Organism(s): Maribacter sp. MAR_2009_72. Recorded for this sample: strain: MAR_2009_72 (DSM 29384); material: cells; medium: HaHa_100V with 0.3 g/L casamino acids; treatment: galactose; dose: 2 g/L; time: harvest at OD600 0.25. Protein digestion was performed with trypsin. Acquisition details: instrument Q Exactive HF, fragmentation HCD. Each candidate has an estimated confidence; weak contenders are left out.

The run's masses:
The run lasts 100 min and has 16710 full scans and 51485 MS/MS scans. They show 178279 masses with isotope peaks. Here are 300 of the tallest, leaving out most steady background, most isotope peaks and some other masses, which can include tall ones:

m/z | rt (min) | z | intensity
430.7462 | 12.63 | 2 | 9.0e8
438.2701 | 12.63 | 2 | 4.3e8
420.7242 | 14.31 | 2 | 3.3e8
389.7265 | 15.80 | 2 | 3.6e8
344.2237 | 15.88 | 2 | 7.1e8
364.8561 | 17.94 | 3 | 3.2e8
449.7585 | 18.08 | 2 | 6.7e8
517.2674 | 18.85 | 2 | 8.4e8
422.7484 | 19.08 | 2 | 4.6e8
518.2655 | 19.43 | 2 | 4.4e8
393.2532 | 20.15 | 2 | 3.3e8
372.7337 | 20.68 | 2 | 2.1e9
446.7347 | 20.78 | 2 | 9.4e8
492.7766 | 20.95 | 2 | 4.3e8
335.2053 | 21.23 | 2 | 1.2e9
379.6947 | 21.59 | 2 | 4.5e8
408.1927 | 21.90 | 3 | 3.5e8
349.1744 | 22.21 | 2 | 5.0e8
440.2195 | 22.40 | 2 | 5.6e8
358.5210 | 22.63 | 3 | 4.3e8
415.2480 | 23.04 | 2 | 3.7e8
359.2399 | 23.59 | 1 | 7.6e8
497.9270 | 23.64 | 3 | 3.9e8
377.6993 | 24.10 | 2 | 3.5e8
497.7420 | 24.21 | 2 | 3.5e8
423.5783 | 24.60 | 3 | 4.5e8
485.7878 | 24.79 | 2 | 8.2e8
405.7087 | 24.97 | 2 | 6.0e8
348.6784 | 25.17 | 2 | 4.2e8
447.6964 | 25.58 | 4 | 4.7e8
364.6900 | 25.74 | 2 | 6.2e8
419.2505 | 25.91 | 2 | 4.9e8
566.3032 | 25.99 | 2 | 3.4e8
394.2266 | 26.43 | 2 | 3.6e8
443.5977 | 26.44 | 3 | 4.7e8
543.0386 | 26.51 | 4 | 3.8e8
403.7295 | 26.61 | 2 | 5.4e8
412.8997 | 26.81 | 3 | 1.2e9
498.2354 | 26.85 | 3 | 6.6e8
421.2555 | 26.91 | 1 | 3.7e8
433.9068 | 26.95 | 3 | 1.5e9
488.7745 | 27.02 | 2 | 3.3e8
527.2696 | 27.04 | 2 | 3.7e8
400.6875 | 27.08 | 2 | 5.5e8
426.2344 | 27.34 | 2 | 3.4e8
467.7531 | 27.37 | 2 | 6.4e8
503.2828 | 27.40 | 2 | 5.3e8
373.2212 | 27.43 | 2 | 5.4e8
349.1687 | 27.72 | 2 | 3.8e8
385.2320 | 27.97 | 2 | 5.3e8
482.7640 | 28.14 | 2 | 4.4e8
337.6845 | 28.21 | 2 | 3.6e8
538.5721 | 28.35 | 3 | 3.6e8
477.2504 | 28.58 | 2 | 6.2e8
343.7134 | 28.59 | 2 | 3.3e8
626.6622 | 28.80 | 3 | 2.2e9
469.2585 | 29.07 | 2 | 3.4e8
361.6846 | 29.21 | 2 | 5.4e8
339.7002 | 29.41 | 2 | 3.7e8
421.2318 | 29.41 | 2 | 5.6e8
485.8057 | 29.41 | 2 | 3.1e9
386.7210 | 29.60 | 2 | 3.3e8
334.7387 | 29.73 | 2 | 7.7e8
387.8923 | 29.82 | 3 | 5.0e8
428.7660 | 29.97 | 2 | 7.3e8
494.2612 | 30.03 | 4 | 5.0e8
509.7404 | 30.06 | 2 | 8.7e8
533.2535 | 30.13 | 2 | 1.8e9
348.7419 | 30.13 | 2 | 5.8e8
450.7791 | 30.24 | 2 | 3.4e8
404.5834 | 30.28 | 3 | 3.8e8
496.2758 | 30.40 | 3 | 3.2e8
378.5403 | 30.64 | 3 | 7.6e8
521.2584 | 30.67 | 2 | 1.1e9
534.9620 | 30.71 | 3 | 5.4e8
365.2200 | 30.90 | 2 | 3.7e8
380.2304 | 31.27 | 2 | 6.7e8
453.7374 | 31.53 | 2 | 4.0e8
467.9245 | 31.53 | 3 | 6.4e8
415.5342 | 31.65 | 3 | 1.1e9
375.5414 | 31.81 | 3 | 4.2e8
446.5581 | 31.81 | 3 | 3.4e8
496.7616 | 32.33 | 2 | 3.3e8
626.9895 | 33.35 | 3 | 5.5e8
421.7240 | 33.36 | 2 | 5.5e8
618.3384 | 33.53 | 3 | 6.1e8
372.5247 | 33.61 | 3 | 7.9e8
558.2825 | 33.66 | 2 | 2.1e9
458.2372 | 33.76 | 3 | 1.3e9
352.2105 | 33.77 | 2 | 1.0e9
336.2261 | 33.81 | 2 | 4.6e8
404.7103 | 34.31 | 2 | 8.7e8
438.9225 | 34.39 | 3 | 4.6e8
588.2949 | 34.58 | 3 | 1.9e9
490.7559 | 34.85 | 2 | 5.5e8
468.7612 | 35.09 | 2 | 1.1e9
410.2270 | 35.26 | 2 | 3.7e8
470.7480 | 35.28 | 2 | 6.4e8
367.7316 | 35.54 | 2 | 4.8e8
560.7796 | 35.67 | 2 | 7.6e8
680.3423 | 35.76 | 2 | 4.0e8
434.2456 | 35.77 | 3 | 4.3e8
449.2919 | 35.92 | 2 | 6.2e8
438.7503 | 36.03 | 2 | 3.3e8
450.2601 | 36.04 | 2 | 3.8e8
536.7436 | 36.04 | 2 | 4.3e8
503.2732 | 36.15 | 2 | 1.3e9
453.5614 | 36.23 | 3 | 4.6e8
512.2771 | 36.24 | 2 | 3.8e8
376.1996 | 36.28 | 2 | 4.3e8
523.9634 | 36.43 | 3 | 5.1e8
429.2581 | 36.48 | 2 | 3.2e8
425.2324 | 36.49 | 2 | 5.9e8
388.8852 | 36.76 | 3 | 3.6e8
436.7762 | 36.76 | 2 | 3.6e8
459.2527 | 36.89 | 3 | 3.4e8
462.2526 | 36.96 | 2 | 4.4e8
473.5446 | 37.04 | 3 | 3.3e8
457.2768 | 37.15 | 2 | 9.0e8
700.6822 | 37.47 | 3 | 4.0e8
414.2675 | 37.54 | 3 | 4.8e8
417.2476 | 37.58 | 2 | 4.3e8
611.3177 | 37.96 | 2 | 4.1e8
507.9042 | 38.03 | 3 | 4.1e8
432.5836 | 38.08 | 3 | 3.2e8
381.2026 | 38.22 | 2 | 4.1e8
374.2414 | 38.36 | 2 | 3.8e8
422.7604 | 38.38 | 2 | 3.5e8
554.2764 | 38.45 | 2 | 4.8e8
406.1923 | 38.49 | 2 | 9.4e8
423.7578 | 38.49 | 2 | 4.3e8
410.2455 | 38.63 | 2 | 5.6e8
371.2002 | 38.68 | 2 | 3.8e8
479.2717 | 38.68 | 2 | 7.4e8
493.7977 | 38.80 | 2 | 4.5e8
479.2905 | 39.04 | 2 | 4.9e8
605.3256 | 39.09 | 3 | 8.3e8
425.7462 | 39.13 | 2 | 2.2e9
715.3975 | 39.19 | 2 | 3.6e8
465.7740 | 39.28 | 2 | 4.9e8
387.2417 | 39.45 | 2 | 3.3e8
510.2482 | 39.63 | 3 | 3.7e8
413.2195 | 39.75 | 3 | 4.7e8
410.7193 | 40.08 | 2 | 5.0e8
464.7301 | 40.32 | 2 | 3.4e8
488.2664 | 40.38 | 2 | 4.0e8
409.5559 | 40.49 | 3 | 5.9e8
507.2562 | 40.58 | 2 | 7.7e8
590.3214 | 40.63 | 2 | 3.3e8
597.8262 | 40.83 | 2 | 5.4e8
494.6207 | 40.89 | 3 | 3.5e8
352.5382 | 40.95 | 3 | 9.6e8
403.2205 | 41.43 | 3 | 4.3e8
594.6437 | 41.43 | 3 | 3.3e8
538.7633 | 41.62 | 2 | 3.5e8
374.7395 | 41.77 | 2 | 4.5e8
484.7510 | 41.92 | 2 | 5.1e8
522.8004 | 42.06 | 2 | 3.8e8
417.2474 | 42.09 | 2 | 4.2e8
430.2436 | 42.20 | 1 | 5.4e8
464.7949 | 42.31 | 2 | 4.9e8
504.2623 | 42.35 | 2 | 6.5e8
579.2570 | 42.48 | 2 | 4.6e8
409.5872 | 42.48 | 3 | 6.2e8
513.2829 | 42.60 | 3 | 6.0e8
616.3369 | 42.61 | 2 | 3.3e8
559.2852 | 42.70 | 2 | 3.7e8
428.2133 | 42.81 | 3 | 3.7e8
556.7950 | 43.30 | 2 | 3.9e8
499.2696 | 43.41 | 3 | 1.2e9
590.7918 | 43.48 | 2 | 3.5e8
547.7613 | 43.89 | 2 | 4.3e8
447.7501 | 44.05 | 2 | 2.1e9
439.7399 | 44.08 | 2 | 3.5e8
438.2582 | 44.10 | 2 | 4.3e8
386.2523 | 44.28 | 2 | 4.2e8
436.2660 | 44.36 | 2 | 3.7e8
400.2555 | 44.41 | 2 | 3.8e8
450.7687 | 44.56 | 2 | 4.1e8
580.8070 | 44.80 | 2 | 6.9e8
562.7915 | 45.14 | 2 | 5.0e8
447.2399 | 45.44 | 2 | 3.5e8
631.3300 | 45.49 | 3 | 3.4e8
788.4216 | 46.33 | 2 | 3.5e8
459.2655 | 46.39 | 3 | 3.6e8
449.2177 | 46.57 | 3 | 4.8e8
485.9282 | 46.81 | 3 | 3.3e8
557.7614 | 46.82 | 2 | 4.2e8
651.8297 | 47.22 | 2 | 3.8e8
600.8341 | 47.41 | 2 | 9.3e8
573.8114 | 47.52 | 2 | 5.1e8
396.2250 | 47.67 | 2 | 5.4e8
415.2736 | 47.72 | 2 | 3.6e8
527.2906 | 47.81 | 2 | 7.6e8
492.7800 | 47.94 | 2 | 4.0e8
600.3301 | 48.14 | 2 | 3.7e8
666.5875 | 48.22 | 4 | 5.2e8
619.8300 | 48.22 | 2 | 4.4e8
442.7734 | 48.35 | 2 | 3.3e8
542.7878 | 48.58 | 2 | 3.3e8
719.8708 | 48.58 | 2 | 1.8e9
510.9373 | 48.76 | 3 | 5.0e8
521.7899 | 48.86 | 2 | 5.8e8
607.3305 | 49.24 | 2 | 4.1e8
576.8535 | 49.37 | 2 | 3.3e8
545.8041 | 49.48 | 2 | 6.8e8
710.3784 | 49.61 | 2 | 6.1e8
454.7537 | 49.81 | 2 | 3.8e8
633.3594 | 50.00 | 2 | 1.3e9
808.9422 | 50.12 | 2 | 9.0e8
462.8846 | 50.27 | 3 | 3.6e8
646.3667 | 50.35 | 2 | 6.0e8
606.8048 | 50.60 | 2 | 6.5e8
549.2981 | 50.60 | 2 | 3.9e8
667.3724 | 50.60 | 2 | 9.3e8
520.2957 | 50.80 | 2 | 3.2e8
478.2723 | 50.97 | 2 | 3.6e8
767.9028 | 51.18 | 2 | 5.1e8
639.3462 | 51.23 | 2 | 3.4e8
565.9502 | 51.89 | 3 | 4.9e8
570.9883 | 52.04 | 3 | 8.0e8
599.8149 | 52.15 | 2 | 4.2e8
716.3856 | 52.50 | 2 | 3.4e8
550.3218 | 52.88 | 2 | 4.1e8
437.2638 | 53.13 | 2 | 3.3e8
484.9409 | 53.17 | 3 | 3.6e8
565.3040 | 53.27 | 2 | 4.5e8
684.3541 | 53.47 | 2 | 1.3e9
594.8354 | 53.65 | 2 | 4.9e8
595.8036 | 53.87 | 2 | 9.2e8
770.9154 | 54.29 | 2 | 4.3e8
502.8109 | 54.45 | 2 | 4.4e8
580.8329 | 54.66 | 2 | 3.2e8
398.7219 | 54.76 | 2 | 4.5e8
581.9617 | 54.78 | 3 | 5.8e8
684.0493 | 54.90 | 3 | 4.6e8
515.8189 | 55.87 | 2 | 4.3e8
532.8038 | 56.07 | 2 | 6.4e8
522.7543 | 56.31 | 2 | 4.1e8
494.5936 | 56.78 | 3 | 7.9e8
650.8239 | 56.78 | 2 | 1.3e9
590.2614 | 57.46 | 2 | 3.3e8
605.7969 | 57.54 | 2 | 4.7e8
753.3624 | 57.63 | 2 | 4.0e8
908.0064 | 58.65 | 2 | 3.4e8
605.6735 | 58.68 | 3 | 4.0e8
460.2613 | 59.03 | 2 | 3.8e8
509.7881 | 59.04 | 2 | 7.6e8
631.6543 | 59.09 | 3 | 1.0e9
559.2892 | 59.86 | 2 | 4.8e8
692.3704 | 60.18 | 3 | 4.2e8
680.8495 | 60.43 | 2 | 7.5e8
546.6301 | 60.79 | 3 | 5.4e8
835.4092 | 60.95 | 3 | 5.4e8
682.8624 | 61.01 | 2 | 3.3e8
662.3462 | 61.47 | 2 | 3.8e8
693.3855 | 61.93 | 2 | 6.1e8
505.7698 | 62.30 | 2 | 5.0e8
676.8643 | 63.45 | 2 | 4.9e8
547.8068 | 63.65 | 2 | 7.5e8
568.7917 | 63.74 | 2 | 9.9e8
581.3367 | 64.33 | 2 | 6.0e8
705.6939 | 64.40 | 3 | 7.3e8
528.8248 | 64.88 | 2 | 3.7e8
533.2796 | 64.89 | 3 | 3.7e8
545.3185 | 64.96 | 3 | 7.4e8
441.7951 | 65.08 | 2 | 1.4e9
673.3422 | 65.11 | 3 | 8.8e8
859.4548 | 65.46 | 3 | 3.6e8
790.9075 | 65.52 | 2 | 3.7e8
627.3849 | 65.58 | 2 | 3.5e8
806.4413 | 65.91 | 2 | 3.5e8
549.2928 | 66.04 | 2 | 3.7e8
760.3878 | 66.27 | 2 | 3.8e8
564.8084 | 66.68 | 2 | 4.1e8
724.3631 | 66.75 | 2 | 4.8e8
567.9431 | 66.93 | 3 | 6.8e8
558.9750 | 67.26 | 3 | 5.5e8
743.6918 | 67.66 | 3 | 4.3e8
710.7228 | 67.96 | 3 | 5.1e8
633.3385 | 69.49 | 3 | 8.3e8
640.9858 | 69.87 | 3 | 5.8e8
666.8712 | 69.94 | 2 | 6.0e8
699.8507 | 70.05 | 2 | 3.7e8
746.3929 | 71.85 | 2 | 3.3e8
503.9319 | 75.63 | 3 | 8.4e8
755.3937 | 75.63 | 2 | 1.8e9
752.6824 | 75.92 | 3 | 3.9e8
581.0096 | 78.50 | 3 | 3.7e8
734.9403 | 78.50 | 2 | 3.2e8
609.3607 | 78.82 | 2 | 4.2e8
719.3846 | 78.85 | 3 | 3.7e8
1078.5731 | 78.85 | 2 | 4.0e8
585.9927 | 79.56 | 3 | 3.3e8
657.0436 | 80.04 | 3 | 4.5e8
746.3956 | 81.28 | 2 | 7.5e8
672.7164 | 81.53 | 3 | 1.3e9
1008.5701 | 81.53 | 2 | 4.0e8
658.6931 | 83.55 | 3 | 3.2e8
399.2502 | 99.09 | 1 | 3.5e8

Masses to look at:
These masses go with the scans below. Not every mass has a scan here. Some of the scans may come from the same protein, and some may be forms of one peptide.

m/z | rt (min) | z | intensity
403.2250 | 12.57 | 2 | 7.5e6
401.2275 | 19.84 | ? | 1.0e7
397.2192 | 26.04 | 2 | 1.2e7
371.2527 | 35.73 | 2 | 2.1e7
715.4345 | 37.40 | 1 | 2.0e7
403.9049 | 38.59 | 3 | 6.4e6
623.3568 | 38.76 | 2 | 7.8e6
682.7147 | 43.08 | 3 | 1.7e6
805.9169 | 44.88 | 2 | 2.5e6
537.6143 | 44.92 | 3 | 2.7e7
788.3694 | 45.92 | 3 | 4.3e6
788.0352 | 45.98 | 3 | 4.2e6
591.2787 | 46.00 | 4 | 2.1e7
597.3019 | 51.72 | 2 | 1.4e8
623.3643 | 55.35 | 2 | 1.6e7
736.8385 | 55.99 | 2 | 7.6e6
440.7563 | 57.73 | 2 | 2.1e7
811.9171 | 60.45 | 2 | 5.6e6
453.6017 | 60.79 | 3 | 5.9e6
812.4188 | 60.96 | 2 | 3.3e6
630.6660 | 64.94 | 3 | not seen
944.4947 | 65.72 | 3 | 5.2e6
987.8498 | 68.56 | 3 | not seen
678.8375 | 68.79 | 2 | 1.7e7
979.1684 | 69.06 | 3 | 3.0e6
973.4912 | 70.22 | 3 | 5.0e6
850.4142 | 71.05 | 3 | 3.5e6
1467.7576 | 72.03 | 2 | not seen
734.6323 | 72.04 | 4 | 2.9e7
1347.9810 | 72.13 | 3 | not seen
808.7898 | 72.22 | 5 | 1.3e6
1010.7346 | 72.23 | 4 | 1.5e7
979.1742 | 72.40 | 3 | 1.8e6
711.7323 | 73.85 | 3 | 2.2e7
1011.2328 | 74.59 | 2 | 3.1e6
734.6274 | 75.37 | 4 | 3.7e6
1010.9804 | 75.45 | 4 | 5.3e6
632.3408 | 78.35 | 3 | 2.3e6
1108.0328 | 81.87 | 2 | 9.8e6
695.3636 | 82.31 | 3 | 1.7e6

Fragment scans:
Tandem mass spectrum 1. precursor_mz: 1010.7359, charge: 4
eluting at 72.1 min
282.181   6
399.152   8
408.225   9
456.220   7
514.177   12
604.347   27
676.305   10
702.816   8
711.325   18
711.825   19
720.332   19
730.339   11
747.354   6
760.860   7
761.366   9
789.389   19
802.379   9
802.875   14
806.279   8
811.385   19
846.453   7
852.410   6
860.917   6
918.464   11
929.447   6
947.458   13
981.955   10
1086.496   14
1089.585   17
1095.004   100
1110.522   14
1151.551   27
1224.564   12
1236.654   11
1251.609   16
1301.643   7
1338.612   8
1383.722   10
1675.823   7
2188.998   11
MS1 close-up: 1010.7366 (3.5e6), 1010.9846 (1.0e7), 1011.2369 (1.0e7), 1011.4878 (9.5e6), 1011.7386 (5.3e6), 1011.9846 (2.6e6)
Top candidate: SRPDGYLGTYNNTVTVIPEGDDYEFFGWNKPVFNK
Confidence in the match: high
Peaks accounted for:
mz,ion
399.152,PEGD internal
408.225,y3
456.220,b4
514.177,PEGDD internal
604.347,y5
676.305,b6
711.325,b13-H2O²⁺
711.825,b13-NH3²⁺
720.332,b13²⁺
730.339,y18³⁺
760.860,b14-H2O²⁺
761.366,b14-H2O²⁺ isotope
789.389,b7
811.385,b15-H2O²⁺
860.917,b16-H2O²⁺
929.447,b9-H2O
947.458,b9
981.955,y16²⁺
1086.496,y18-NH3²⁺
1089.585,y9
1095.004,y18²⁺
1110.522,b10
1151.551,y19²⁺
1224.564,b11
1236.654,y10
1251.609,y21²⁺
1338.612,b12
1383.722,y11
1675.823,y13
2188.998,y18

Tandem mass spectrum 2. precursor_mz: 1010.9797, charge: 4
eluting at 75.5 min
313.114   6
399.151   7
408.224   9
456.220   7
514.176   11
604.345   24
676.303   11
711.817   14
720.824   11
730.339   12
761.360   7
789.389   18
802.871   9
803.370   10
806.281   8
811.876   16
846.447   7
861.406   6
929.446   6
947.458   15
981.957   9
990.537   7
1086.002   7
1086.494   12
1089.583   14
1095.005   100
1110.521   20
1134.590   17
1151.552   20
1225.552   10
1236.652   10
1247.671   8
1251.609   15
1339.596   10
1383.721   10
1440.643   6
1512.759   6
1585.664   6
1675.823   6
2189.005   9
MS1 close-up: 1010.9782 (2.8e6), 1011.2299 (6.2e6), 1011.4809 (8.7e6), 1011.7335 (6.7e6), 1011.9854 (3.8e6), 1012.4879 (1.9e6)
Against scan 1, the neutral mass is about 0.98 Da heavier. The peaks in common include that scan's y11, y13, y16²⁺, y18, y18²⁺, y18³⁺, y19²⁺ and y21²⁺. Moved by the same mass, divided by the ion's charge: scan 1's b11 to 1225.552, b12 to 1339.596, b13²⁺ to 720.824.
Top candidate: SRPDGYLGTYN(+0.98)NTVTVIPEGDDYEFFGWNKPVFNK
Confidence in the match: fairly high
Alternatives: SRPDGYLGTYNN(+0.98)TVTVIPEGDDYEFFGWNKPVFNK (very low)
Peaks accounted for (best match):
mz,ion
399.151,PEGD internal
408.224,y3
456.220,b4
514.176,PEGDD internal
604.345,y5
676.303,b6
711.817,b13-H2O²⁺
720.824,b13²⁺
730.339,y18³⁺
761.360,b14-H2O²⁺
789.389,b7
811.876,b15-H2O²⁺
861.406,b16-H2O²⁺
929.446,b9-H2O
947.458,b9
981.957,y16²⁺
1086.002,y18-H2O²⁺
1086.494,y18-NH3²⁺
1089.583,y9
1095.005,y18²⁺
1110.521,b10
1151.552,y19²⁺
1225.552,b11
1236.652,y10
1251.609,y21²⁺
1339.596,b12
1383.721,y11
1440.643,b13
1512.759,y12
1675.823,y13
2189.005,y18

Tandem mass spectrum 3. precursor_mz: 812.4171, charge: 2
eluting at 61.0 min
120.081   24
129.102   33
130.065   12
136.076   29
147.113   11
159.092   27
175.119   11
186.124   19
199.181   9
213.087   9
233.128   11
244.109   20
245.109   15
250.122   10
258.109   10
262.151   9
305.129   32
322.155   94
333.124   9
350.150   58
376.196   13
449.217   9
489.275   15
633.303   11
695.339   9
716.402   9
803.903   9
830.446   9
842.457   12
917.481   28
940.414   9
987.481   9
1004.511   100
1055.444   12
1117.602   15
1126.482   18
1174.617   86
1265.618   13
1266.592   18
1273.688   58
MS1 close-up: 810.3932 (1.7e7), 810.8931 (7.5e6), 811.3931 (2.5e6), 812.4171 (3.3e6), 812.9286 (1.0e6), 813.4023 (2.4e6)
Top candidate: WYVGISSNNLLNSR via the M+1 peak
Confidence in the match: high
Peaks accounted for:
mz,ion
136.076,immonium Y
159.092,immonium W
175.119,y1
262.151,y2
322.155,a2
350.150,b2
376.196,y3
449.217,b3
489.275,y4
716.402,y6
830.446,y7
917.481,y8
987.481,y9-NH3
1004.511,y9
1117.602,y10
1174.617,y11
1273.688,y12

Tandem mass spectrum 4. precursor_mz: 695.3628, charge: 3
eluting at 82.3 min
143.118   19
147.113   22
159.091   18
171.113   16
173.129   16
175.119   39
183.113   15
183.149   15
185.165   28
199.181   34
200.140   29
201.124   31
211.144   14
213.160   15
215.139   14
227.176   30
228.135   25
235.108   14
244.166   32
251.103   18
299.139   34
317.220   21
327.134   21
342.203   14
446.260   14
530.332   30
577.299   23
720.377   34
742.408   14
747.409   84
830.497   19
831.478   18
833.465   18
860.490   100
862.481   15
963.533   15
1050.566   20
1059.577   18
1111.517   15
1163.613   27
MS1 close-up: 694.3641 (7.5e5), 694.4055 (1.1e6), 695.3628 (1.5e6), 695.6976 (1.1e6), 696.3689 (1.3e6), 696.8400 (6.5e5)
Top candidate: YYLNETVNNIIGIMEGLK
Confidence in the match: fairly high
Peaks accounted for:
mz,ion
147.113,y1
299.139,a2
317.220,y3
327.134,b2
446.260,y4
577.299,y5
747.409,y7
860.490,y8
1111.517,b9

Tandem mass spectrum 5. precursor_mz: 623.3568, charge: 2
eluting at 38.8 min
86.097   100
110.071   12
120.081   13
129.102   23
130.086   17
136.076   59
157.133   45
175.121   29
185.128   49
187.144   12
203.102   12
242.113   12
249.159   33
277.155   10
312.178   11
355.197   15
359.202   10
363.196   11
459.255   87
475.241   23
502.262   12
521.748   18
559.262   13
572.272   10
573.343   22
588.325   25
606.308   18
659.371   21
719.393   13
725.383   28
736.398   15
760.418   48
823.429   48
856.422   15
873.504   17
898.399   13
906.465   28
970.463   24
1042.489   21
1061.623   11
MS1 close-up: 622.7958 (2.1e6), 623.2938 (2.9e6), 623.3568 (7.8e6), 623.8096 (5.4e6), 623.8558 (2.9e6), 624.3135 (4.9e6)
Top candidate: IASTLTSIPGASK
Confidence in the match: fairly high
Peaks accounted for:
mz,ion
86.097,immonium L/I
129.102,y1-H2O
130.086,y1-NH3
157.133,a2
185.128,b2
355.197,b4-H2O
459.255,y5
659.371,y7
760.418,y8
873.504,y9
Probable second peptide in the scan: LYM(+15.99)SYTLSPR (2+, m/z 623.81): b2 277.155, y3 359.202, y6 736.398, y7 823.429, y8 970.463

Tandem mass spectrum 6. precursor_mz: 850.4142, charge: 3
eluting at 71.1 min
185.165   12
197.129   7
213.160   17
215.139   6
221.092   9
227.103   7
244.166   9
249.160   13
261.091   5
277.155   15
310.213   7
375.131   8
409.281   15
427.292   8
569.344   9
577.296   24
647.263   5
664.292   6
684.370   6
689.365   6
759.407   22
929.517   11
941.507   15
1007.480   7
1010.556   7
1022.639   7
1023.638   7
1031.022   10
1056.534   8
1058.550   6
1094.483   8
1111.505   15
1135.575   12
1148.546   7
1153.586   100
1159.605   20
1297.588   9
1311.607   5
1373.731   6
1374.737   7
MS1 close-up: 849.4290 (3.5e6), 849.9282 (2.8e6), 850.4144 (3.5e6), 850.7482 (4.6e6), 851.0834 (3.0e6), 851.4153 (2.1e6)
Top candidate: YGISNELGYNWVPDGSLDALTHK
Confidence in the match: fairly high
Peaks accounted for:
mz,ion
197.129,VP internal
215.139,LT internal
221.092,b2
569.344,y5
577.296,y11²⁺
647.263,b6-NH3
664.292,b6
684.370,y6
941.507,y9
1056.534,y10
1094.483,b10-NH3
1111.505,b10
1135.575,y11-H2O
1153.586,y11
1297.588,b11
Probable second peptide in the scan: VIITITEGIPVADMVK (2+, m/z 849.99): b2 213.160, b4 427.292, y7 759.407, y9 929.517, y10 1058.550, y11 1159.605, y13 1373.731

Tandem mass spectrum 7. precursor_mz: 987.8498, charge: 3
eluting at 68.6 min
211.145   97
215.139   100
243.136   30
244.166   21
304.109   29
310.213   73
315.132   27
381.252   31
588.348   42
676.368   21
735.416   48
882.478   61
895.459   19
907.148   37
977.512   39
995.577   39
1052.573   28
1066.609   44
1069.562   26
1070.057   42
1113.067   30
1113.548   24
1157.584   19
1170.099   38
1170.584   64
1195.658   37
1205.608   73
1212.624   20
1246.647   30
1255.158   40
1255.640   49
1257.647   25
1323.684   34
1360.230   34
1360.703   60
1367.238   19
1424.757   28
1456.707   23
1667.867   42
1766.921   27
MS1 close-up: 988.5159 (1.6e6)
Top candidate: no reliable match

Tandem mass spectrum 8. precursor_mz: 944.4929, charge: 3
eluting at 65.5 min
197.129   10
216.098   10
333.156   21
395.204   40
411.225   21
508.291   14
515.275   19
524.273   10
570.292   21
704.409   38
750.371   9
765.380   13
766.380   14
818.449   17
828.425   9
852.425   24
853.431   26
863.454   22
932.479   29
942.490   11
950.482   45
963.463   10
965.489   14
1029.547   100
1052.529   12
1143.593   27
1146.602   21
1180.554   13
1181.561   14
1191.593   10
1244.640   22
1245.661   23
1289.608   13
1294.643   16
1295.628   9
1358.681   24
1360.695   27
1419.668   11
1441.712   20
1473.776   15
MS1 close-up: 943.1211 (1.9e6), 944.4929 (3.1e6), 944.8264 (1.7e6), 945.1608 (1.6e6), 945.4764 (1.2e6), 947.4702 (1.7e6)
Top candidate: AAGIHWNLSPVVDINTNPNNPVIGYR
Confidence in the match: high
Peaks accounted for:
mz,ion
197.129,PV internal
216.098,NT internal
395.204,y3
411.225,PVVD internal
508.291,y4
515.275,y9²⁺
524.273,b10²⁺
704.409,y6
750.371,b7
818.449,y7
863.454,b8
950.482,b9
1029.547,y9
1143.593,y10
1146.602,b11
1244.640,y11
1245.661,b12
1358.681,y12
1360.695,b13
1473.776,b14

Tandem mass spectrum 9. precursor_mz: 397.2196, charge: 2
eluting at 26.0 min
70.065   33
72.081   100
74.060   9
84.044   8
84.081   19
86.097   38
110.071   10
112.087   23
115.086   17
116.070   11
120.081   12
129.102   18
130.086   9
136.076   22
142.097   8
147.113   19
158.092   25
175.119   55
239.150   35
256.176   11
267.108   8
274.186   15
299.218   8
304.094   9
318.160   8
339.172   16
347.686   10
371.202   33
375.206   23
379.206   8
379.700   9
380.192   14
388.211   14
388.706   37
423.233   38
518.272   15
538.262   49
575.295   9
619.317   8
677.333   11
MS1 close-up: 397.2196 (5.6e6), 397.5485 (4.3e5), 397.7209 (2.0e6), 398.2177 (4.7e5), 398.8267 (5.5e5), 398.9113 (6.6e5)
Top candidate: no peptide assigned

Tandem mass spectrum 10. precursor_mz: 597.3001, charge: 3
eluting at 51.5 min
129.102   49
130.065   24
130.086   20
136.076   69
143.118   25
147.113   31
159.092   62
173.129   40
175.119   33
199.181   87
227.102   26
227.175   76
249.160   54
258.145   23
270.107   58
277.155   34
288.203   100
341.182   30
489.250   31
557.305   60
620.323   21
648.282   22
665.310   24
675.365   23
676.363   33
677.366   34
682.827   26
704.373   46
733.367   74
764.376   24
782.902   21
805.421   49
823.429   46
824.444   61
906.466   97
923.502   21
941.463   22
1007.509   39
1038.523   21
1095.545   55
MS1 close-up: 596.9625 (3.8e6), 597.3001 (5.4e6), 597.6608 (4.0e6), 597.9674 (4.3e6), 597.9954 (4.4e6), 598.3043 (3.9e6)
Top candidate: unknown

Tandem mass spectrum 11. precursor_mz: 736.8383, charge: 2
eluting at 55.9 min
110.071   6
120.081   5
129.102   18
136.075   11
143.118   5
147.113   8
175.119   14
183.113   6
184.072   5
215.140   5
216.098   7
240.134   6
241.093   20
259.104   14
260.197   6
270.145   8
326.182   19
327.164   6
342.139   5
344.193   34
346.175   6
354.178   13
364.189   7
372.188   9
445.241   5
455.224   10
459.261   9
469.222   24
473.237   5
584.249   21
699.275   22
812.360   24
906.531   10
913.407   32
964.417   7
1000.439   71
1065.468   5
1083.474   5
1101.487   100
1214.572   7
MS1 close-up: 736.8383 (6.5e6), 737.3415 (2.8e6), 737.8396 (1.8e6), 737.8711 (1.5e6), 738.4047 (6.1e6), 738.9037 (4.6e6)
Top candidate: GGSGLTSTLDDYMR
Confidence in the match: high
Peaks accounted for:
mz,ion
136.075,immonium Y
175.119,y1
184.072,b3-H2O
215.140,LT internal
241.093,b4-H2O
259.104,b4
344.193,a5
354.178,b5-H2O
372.188,b5
445.241,a6
455.224,b6-H2O
469.222,y3
473.237,b6
584.249,y4
699.275,y5
812.360,y6
913.407,y7
1000.439,y8
1083.474,y9-H2O
1101.487,y9
1214.572,y10

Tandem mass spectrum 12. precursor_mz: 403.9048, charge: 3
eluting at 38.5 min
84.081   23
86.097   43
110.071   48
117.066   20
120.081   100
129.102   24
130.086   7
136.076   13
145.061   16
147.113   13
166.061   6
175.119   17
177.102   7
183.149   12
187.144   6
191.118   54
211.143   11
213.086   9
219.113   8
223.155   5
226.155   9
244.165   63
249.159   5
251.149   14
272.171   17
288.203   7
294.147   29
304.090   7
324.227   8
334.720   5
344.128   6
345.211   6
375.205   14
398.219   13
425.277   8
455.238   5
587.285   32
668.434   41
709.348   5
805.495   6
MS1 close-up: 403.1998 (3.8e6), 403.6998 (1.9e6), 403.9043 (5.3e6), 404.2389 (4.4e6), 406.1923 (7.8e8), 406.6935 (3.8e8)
Top candidate: SGFIHPIITPK
Confidence in the match: high
Peaks accounted for:
mz,ion
84.081,immonium K-NH3
86.097,immonium L/I
110.071,immonium H
117.066,a2
120.081,immonium F
129.102,y1-H2O
130.086,y1-NH3
145.061,b2
147.113,y1
183.149,PI-CO internal
211.143,PI internal
223.155,IH-CO internal
226.155,y2-H2O
244.165,y2
251.149,IH internal
324.227,PII internal
334.720,y6²⁺
345.211,y3
398.219,FIH internal
425.277,PIIT internal
455.238,GFIH internal
668.434,y6
805.495,y7

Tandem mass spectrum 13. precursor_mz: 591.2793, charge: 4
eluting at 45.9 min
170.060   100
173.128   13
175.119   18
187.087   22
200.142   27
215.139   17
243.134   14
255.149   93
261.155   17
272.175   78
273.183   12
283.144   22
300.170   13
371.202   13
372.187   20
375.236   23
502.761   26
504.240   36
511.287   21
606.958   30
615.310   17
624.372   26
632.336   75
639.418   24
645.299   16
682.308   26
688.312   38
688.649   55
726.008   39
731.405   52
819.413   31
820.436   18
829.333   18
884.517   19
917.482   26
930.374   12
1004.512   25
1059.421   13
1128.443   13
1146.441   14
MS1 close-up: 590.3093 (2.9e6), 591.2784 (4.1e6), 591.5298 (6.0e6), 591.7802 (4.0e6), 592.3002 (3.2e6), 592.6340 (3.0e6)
Top candidate: WLEDDRSPETESWVKDQNK
Confidence in the match: high
Peaks accounted for:
mz,ion
215.139,LE-CO internal
243.134,LE internal
261.155,y2
272.175,a2
300.170,b2
371.202,y3-H2O
372.187,y3-NH3
502.761,y8²⁺
504.240,y4
606.958,y15³⁺
615.310,y5-NH3
632.336,y5
645.299,y16³⁺
688.312,y17³⁺
688.649,y17³⁺ isotope
726.008,y18³⁺
731.405,y6
917.482,y7
1004.512,y8

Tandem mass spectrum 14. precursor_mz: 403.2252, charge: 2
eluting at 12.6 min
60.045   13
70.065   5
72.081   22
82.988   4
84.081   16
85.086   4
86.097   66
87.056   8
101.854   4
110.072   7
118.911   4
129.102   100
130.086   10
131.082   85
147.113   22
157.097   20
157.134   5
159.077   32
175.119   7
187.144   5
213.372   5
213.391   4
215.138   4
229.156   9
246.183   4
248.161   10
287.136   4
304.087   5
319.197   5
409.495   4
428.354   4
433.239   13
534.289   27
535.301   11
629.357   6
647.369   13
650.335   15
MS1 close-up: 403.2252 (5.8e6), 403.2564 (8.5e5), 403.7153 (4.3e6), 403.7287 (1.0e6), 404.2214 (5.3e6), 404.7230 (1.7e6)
Top candidate: SALTNATK
Confidence in the match: high
Peaks accounted for:
mz,ion
60.045,a1
84.081,immonium K-NH3
85.086,immonium K-NH3 isotope
86.097,immonium L/I
87.056,immonium N
129.102,y1-H2O
130.086,y1-NH3
131.082,a2
147.113,y1
159.077,b2
187.144,LT-CO internal
215.138,LT internal
248.161,y2
287.136,TNA internal
319.197,y3
433.239,y4
534.289,y5
629.357,y6-H2O
647.369,y6

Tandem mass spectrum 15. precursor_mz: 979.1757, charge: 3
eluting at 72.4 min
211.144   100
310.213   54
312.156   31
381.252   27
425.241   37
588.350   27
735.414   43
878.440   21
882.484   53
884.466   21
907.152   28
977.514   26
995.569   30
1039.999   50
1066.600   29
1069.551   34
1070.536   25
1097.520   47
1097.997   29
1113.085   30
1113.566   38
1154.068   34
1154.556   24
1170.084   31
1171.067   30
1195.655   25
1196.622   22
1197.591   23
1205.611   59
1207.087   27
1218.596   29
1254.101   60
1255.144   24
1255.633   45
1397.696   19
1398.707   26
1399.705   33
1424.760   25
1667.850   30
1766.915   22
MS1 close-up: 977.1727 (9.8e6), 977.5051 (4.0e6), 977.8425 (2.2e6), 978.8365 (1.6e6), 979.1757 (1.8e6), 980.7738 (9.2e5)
Top candidate: DVPLVANSGQSVVNETQEALFFTSRPK via the M+2 peak
Confidence in the match: high
Peaks accounted for:
mz,ion
211.144,PL internal
310.213,VPL internal
312.156,b3
381.252,PLVA internal
425.241,b4
588.350,y5
735.414,y6
882.484,y7
995.569,y8
1066.600,y9
1069.551,y19²⁺
1170.084,y21²⁺
1195.655,y10
1205.611,y22²⁺
1255.144,y23²⁺
1424.760,y12
1667.850,y14
1766.915,y15

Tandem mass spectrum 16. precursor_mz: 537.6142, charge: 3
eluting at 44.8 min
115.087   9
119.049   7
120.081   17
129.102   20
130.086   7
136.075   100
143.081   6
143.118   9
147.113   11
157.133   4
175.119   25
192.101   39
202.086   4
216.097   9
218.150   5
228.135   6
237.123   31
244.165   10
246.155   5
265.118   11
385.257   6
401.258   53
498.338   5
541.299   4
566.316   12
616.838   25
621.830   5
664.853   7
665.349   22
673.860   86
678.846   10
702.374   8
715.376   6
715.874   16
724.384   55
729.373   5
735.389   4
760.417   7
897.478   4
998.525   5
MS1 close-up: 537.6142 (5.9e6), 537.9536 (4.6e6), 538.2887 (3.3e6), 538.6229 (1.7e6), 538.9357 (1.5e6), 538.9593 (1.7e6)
Top candidate: YTNTNTDFRLPIR
Confidence in the match: high
Peaks accounted for:
mz,ion
120.081,immonium F
136.075,immonium Y
175.119,y1
216.097,TN internal
237.123,a2
265.118,b2
385.257,y3
401.258,y6²⁺
498.338,y4
566.316,y9²⁺
616.838,y10²⁺
664.853,y11-H2O²⁺
665.349,y11-NH3²⁺
673.860,y11²⁺
715.376,y12-H2O²⁺
715.874,y12-NH3²⁺
724.384,y12²⁺

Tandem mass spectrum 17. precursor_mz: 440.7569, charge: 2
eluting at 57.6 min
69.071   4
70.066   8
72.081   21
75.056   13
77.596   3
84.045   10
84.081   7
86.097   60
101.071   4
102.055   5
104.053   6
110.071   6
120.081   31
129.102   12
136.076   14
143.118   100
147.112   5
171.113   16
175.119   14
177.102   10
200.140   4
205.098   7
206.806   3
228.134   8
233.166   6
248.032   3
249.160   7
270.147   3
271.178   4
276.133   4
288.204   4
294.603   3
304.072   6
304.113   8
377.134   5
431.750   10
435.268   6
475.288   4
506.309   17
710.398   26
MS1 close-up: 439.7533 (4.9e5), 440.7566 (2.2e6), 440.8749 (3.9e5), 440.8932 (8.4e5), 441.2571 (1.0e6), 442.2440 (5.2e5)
Top candidate: GIGFAFIR
Confidence in the match: high
Peaks accounted for:
mz,ion
86.097,immonium L/I
120.081,immonium F
143.118,a2
171.113,b2
175.119,y1
177.102,GF-CO internal
200.140,a3
205.098,GF internal
228.134,b3
271.178,y2-NH3
276.133,GFA internal
288.204,y2
431.750,precursor-H2O²⁺
435.268,y3
506.309,y4
710.398,y6

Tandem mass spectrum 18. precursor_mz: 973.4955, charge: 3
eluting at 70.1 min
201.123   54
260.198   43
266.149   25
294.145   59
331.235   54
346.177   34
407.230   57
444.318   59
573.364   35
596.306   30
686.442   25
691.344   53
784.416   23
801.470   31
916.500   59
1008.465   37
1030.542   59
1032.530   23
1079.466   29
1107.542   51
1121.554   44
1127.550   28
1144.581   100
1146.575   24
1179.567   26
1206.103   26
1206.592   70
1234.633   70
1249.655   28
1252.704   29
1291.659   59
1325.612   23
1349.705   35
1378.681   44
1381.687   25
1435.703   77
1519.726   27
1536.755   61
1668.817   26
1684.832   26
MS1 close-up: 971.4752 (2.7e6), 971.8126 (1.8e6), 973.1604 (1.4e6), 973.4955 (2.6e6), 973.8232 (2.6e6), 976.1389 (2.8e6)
Top candidate: VTYSGIDKEQLFTGSFNNDDLELALK via the M+1 peak
Confidence in the match: high
Peaks accounted for:
mz,ion
201.123,b2
260.198,y2
331.235,y3
346.177,b3-H2O
444.318,y4
573.364,y5
686.442,y6
691.344,b12²⁺
801.470,y7
916.500,y8
1030.542,y9
1121.554,b10
1127.550,y10-NH3
1144.581,y10
1234.633,b11
1291.659,y11
1378.681,y12
1381.687,b12
1435.703,y13
1519.726,y14-NH3
1536.755,y14

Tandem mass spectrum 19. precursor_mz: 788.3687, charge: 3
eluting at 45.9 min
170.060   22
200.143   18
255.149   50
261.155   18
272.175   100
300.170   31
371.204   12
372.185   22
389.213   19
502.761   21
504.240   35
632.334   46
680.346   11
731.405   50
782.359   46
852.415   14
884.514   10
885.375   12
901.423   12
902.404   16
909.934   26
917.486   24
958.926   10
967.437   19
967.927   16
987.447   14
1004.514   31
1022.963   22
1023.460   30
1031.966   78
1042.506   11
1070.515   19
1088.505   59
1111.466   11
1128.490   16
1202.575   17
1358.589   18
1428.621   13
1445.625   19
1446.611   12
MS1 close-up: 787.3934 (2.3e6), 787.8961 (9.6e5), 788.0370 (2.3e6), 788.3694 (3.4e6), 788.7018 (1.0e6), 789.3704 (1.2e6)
Top candidate: WLEDDRSPETESWVKDQNK via the M+1 peak
Confidence in the match: high
Peaks accounted for:
mz,ion
261.155,y2
272.175,a2
300.170,b2
371.204,y3-H2O
372.185,y3-NH3
389.213,y3
502.761,y8²⁺
504.240,y4
632.334,y5
731.405,y6
782.359,precursor-NH3³⁺
852.415,y14²⁺
885.375,b7-NH3
901.423,y15-NH3²⁺
902.404,b7
909.934,y15²⁺
917.486,y7
958.926,y16-NH3²⁺
967.437,y16²⁺
987.447,b16²⁺
1004.514,y8
1022.963,y17-H2O²⁺
1023.460,y17-NH3²⁺
1031.966,y17²⁺
1088.505,y18²⁺
1111.466,b9-NH3
1128.490,b9
1358.589,b11
1445.625,b12

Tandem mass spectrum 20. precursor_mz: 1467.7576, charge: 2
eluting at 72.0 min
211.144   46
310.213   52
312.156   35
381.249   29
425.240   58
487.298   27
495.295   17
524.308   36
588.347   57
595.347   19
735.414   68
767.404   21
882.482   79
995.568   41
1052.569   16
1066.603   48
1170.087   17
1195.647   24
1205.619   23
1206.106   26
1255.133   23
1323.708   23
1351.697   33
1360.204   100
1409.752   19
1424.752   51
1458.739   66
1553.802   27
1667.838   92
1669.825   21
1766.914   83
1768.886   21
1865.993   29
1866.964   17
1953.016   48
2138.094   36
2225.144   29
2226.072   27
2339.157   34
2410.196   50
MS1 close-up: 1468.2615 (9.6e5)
Top candidate: DVPLVANSGQSVVNETQEALFFTSRPK via the M+1 peak
Confidence in the match: high
Peaks accounted for:
mz,ion
211.144,PL internal
310.213,VPL internal
312.156,b3
381.249,PLVA internal
425.240,b4
487.298,y4
495.295,PLVAN internal
524.308,b5
588.347,y5
595.347,b6
735.414,y6
882.482,y7
995.568,y8
1066.603,y9
1170.087,y21²⁺
1195.647,y10
1205.619,y22²⁺
1255.133,y23²⁺
1323.708,y11
1351.697,y25-NH3²⁺
1360.204,y25²⁺
1409.752,y26²⁺
1424.752,y12
1458.739,precursor-NH3²⁺
1553.802,y13
1667.838,y14
1766.914,y15
1865.993,y16
1953.016,y17
2138.094,y19
2225.144,y20
2339.157,y21
2410.196,y22

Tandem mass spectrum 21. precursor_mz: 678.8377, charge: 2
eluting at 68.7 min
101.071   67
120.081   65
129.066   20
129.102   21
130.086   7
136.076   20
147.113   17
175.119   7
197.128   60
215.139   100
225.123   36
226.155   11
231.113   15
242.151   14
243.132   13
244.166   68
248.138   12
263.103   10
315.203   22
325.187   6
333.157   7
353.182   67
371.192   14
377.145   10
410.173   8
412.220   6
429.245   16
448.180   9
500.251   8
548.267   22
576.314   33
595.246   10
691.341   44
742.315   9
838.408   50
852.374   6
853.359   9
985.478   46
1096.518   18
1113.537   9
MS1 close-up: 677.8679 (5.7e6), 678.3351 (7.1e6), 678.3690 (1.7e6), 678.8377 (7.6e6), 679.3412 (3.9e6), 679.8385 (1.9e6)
Top candidate: EIQFFDFNAPK via the M+1 peak
Confidence in the match: high
Peaks accounted for:
mz,ion
101.071,immonium Q
120.081,immonium F
129.102,y1-H2O
130.086,y1-NH3
147.113,y1
215.139,a2
225.123,b2-H2O
226.155,y2-H2O
242.151,IQ internal
243.132,b2
244.166,y2
263.103,FD internal
315.203,y3
333.157,FNA internal
353.182,b3-H2O
371.192,b3
377.145,DFN internal
410.173,FFD internal
412.220,y4-NH3
429.245,y4
448.180,DFNA internal
500.251,b4-H2O
548.267,y9-H2O²⁺
576.314,y5
691.341,y6
838.408,y7
985.478,y8
1096.518,y9-NH3
1113.537,y9

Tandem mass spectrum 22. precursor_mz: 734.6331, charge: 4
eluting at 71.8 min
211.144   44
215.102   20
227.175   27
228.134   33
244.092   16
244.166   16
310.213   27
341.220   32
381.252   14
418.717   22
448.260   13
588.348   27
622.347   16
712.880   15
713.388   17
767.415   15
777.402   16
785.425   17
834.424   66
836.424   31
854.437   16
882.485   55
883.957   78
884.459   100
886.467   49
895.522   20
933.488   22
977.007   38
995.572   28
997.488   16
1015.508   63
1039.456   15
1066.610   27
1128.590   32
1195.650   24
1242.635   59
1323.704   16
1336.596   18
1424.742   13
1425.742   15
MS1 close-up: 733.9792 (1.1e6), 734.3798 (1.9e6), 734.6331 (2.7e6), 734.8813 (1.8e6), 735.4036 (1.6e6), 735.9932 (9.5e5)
Top candidate: DVPLVANSGQSVVNETQEALFFTSRPK via the M+2 peak
Confidence in the match: fairly high
Peaks accounted for:
mz,ion
211.144,PL internal
215.102,b2
244.092,NE internal
244.166,y2
310.213,VPL internal
381.252,PLVA internal
588.348,y5
712.880,y12²⁺
777.402,y13²⁺
834.424,y14²⁺
836.424,b9-NH3
882.485,y7
883.957,y15²⁺
884.459,y15²⁺ isotope
933.488,y16²⁺
977.007,y17²⁺
995.572,y8
1066.610,y9
1195.650,y10
1323.704,y11
1424.742,y12
1425.742,y12 isotope

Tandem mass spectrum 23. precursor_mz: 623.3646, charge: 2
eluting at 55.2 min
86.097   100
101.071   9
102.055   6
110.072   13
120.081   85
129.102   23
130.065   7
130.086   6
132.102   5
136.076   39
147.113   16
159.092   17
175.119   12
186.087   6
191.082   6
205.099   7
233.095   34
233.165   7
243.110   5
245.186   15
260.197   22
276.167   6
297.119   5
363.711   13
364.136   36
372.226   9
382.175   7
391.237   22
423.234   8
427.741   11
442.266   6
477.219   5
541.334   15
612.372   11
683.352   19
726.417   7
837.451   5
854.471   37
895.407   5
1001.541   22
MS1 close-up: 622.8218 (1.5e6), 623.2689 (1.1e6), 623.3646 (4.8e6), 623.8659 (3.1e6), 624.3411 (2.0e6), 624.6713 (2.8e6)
Top candidate: KAEIVANQFII
Confidence in the match: high
Peaks accounted for:
mz,ion
86.097,immonium L/I
101.071,immonium Q
102.055,immonium E
120.081,immonium F
132.102,y1
186.087,AN internal
243.110,NQ internal
245.186,y2
363.711,b7²⁺
427.741,b8²⁺
442.266,b4
541.334,b5
612.372,b6
726.417,b7
837.451,b8-NH3
854.471,b8
1001.541,b9

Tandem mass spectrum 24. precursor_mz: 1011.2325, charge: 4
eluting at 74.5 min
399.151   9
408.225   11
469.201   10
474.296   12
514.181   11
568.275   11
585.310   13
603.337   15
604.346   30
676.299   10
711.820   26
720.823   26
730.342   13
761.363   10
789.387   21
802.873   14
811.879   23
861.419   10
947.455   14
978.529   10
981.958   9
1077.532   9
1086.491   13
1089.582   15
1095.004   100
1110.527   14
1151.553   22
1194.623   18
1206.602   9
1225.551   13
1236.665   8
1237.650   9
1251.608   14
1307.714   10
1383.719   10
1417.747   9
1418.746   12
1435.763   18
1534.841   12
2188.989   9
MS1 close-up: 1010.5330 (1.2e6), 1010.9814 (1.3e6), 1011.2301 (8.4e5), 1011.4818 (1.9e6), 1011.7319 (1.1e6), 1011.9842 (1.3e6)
Top candidate: SRPDGYLGTYN(+0.98)NTVTVIPEGDDYEFFGWNKPVFNK via the M+1 peak
Confidence in the match: fairly high
Peaks accounted for:
mz,ion
399.151,PEGD internal
408.225,y3
514.181,PEGDD internal
604.346,y5
676.299,b6
711.820,b13-H2O²⁺
720.823,b13²⁺
730.342,y18³⁺
761.363,b14-H2O²⁺
789.387,b7
811.879,b15-H2O²⁺
861.419,b16-H2O²⁺
947.455,b9
981.958,y16²⁺
1086.491,y18-NH3²⁺
1089.582,y9
1095.004,y18²⁺
1110.527,b10
1151.553,y19²⁺
1225.551,b11
1236.665,y10
1251.608,y21²⁺
1383.719,y11
2188.989,y18

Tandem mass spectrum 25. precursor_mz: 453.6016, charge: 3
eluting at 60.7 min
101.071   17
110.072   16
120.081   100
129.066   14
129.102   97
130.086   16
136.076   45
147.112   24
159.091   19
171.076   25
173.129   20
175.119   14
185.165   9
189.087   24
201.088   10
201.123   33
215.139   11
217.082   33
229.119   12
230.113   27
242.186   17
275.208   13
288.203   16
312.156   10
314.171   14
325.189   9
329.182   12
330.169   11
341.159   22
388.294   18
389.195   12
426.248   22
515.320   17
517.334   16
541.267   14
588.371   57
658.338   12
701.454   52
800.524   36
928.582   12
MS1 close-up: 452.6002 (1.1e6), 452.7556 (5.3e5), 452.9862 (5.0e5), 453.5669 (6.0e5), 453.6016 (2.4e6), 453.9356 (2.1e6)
Top candidate: TDITQVIAELKK
Confidence in the match: high
Peaks accounted for:
mz,ion
101.071,immonium Q
129.102,y1-H2O
130.086,y1-NH3
147.112,y1
189.087,a2
217.082,b2
275.208,y2
312.156,b3-H2O
314.171,IAE internal
329.182,TQV internal
330.169,b3
388.294,y3
515.320,y9²⁺
517.334,y4
541.267,b5-H2O
588.371,y5
658.338,b6
701.454,y6
800.524,y7
928.582,y8

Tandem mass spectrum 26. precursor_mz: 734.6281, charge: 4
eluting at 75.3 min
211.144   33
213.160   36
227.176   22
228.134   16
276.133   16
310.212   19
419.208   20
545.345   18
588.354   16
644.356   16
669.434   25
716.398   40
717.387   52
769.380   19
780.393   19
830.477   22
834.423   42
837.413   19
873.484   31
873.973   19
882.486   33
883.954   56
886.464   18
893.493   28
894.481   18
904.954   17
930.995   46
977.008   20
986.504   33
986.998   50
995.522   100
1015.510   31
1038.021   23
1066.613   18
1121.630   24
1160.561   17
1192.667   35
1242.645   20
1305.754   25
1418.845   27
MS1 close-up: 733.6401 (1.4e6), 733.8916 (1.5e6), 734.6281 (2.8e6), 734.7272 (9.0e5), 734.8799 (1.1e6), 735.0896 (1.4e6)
Top candidate: DVPLVAN(+0.98)SGQSVVNETQEALFFTSRPK via the M+1 peak
Confidence in the match: low
Alternatives: DVPLVANSGQSVVNETQEALFFTSRPK via the M+2 peak (very low); DVPLVANSGQ(+0.98)SVVNETQEALFFTSRPK via the M+1 peak (very low)
Peaks accounted for (best match):
mz,ion
588.354,y5
834.423,y14²⁺
837.413,y23³⁺
882.486,y7
883.954,y15²⁺
977.008,y17²⁺
1066.613,y9

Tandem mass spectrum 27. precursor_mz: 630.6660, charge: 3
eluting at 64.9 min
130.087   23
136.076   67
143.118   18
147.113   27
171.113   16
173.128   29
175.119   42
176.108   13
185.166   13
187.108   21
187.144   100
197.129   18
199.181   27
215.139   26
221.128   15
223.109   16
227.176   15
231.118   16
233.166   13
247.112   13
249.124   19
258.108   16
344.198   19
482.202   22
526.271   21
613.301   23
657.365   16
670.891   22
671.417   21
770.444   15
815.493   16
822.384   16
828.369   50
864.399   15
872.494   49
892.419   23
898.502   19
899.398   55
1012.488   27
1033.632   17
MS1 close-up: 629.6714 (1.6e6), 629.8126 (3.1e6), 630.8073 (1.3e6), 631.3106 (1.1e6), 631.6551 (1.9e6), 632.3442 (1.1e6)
Top candidate: QHDTPLEAVQLYYALK via the M+1 peak
Confidence in the match: fairly high
Peaks accounted for:
mz,ion
130.087,y1-NH3
136.076,immonium Y
147.113,y1
482.202,b4
657.365,y5
770.444,y6
892.419,b8
898.502,y7

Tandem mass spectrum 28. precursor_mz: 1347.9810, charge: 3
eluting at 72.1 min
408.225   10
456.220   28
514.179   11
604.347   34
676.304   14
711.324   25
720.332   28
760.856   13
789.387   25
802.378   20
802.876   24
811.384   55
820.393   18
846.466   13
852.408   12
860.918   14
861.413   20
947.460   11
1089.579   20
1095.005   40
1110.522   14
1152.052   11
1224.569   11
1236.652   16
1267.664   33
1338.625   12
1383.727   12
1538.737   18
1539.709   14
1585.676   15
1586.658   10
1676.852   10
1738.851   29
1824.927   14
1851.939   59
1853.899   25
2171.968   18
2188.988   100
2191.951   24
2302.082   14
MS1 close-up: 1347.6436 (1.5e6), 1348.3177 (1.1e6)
Top candidate: SRPDGYLGTYNNTVTVIPEGDDYEFFGWNKPVFNK via the M+2 peak
Confidence in the match: high
Peaks accounted for:
mz,ion
408.225,y3
456.220,b4
514.179,PEGDD internal
604.347,y5
676.304,b6
711.324,b13-H2O²⁺
720.332,b13²⁺
760.856,b14-H2O²⁺
789.387,b7
811.384,b15-H2O²⁺
820.393,b15²⁺
860.918,b16-H2O²⁺
861.413,b16-NH3²⁺
947.460,b9
1089.579,y9
1095.005,y18²⁺
1110.522,b10
1224.569,b11
1236.652,y10
1338.625,b12
1383.727,y11
1538.737,b14
1738.851,b16
1851.939,b17
2171.968,y18-NH3
2188.988,y18
2302.082,y19

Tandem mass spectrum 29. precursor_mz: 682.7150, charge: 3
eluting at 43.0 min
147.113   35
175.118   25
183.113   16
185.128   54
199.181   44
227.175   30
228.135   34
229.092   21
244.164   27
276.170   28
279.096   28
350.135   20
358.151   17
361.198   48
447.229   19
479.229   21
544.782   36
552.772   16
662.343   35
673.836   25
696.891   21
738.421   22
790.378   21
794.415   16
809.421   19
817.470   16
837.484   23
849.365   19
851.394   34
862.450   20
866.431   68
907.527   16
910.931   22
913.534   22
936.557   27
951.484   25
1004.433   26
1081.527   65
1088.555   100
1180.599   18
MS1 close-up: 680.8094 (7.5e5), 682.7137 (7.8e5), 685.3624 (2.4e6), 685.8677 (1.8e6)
Top candidate: LNNAQLLDEVVVTHQKPK
Confidence in the match: fairly high
Peaks accounted for:
mz,ion
147.113,y1
228.135,b2
244.164,y2
361.198,y6-NH3²⁺
696.891,y12²⁺
738.421,y6
817.470,y14²⁺
837.484,y7
936.557,y8

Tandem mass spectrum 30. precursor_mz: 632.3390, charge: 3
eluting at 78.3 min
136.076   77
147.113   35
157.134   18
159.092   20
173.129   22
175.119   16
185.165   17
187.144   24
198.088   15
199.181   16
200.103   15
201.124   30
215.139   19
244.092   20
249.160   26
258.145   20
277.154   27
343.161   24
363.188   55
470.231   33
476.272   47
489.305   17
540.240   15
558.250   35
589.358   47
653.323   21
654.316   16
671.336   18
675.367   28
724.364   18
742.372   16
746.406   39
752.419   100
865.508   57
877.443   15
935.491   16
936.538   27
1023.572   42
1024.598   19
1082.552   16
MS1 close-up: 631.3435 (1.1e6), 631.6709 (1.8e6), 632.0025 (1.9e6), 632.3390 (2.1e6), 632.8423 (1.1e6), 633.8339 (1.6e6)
Top candidate: VGTANDIAQSAIYLLSEK via the M+2 peak
Confidence in the match: high
Peaks accounted for:
mz,ion
136.076,immonium Y
147.113,y1
173.129,LS-CO internal
200.103,AQ internal
201.124,LS internal
249.160,IY-CO internal
258.145,b3
277.154,IY internal
343.161,NDI internal
363.188,y3
476.272,y4
540.240,b6-H2O
558.250,b6
589.358,y5
653.323,b7-H2O
654.316,b7-NH3
671.336,b7
724.364,b8-H2O
742.372,b8
752.419,y6
865.508,y7
936.538,y8
1023.572,y9

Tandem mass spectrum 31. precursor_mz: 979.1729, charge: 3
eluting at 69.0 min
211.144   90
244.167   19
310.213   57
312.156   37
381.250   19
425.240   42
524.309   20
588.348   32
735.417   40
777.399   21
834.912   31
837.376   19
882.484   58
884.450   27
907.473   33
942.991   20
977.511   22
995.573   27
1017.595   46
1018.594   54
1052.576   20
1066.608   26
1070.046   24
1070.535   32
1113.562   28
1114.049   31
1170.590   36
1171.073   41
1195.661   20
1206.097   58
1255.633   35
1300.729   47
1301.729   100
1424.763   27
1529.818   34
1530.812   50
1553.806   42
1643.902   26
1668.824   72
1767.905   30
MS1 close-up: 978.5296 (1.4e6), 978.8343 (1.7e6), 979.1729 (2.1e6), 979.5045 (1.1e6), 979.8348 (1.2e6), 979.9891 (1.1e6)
Top candidate: DVPLVANSGQSVVN(+0.98)ETQEALFFTSRPK via the M+1 peak
Confidence in the match: fairly high
Peaks accounted for:
mz,ion
211.144,PL internal
244.167,y2
310.213,VPL internal
312.156,b3
381.250,PLVA internal
425.240,b4
524.309,b5
588.348,y5
735.417,y6
777.399,y13²⁺
834.912,y14²⁺
882.484,y7
884.450,y15²⁺
907.473,y25³⁺
977.511,y17²⁺
995.573,y8
1066.608,y9
1070.046,y19²⁺
1113.562,y20²⁺
1170.590,y21²⁺
1195.661,y10
1206.097,y22²⁺
1255.633,y23²⁺
1424.763,y12
1553.806,y13
1668.824,y14
1767.905,y15

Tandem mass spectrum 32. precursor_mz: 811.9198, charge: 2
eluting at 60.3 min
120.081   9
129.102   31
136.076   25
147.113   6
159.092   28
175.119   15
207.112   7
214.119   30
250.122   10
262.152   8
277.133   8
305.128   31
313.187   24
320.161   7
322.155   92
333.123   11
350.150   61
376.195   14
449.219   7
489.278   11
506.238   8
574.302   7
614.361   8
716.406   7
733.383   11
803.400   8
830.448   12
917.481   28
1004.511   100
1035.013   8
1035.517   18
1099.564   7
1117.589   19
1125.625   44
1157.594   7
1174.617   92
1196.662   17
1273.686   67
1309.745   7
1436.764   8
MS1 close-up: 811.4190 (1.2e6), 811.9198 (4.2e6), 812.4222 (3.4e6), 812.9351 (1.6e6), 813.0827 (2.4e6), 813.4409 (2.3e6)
Top candidate: WYVGISSNNLLNSR
Confidence in the match: high
Peaks accounted for:
mz,ion
136.076,immonium Y
159.092,immonium W
175.119,y1
262.152,y2
320.161,YVG internal
322.155,a2
350.150,b2
376.195,y3
449.219,b3
489.278,y4
506.238,b4
716.406,y6
803.400,precursor-NH3²⁺
830.448,y7
917.481,y8
1004.511,y9
1117.589,y10
1157.594,y11-NH3
1174.617,y11
1273.686,y12
1436.764,y13
Probable second peptide in the scan: VNVIAPSLVDTPLAGR (2+, m/z 811.47): b2 214.119, b3 313.187, y6 614.361, y11 1125.625, y12 1196.662, y13 1309.745

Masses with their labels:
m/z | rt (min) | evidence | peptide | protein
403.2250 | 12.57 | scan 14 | SALTNATK | -
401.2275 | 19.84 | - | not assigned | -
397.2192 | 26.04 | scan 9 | not assigned | -
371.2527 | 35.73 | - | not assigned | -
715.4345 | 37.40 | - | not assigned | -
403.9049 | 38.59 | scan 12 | SGFIHPIITPK | -
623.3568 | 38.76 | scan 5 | IASTLTSIPGASK | -
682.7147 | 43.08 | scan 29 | LNNAQLLDEVVVTHQKPK | -
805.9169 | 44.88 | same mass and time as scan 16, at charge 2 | YTNTNTDFRLPIR | -
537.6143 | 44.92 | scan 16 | YTNTNTDFRLPIR | -
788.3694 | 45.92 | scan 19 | WLEDDRSPETESWVKDQNK via the M+1 peak | -
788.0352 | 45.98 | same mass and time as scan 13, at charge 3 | WLEDDRSPETESWVKDQNK | -
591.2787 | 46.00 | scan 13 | WLEDDRSPETESWVKDQNK | -
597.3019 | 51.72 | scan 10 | not assigned | -
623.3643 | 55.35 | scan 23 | KAEIVANQFII | -
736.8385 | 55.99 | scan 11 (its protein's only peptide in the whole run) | GGSGLTSTLDDYMR | CubicO group peptidase, beta-lactamase class C family (A0A1H4M140) (rests on one peptide)
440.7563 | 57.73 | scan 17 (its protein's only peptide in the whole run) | GIGFAFIR | cysteine desulfurase (A0A223VCF8) (rests on one peptide)
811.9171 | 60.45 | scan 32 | WYVGISSNNLLNSR | -
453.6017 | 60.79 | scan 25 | TDITQVIAELKK | -
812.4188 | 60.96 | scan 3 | WYVGISSNNLLNSR via the M+1 peak | -
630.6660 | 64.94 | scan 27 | QHDTPLEAVQLYYALK via the M+1 peak | -
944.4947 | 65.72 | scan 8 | AAGIHWNLSPVVDINTNPNNPVIGYR | -
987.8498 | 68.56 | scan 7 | not assigned | -
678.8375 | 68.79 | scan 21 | EIQFFDFNAPK via the M+1 peak | -
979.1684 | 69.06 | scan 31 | DVPLVANSGQSVVN(+0.98)ETQEALFFTSRPK via the M+1 peak | -
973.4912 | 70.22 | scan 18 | VTYSGIDKEQLFTGSFNNDDLELALK via the M+1 peak | -
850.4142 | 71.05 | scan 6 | YGISNELGYNWVPDGSLDALTHK | -
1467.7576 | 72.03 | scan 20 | DVPLVANSGQSVVNETQEALFFTSRPK via the M+1 peak | -
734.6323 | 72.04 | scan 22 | DVPLVANSGQSVVNETQEALFFTSRPK via the M+2 peak | -
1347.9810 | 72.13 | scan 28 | SRPDGYLGTYNNTVTVIPEGDDYEFFGWNKPVFNK via the M+2 peak | -
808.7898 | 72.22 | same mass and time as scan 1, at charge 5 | SRPDGYLGTYNNTVTVIPEGDDYEFFGWNKPVFNK | -
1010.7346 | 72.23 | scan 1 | SRPDGYLGTYNNTVTVIPEGDDYEFFGWNKPVFNK | -
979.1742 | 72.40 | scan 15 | DVPLVANSGQSVVNETQEALFFTSRPK via the M+2 peak | -
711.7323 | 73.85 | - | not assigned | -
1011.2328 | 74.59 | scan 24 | SRPDGYLGTYN(+0.98)NTVTVIPEGDDYEFFGWNKPVFNK via the M+1 peak | -
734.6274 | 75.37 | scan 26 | DVPLVAN(+0.98)SGQSVVNETQEALFFTSRPK via the M+1 peak (uncertain) | -
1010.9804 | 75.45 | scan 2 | SRPDGYLGTYN(+0.98)NTVTVIPEGDDYEFFGWNKPVFNK (site uncertain) | -
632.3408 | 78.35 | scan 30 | VGTANDIAQSAIYLLSEK via the M+2 peak | -
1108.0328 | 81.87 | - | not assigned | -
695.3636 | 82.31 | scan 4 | YYLNETVNNIIGIMEGLK | -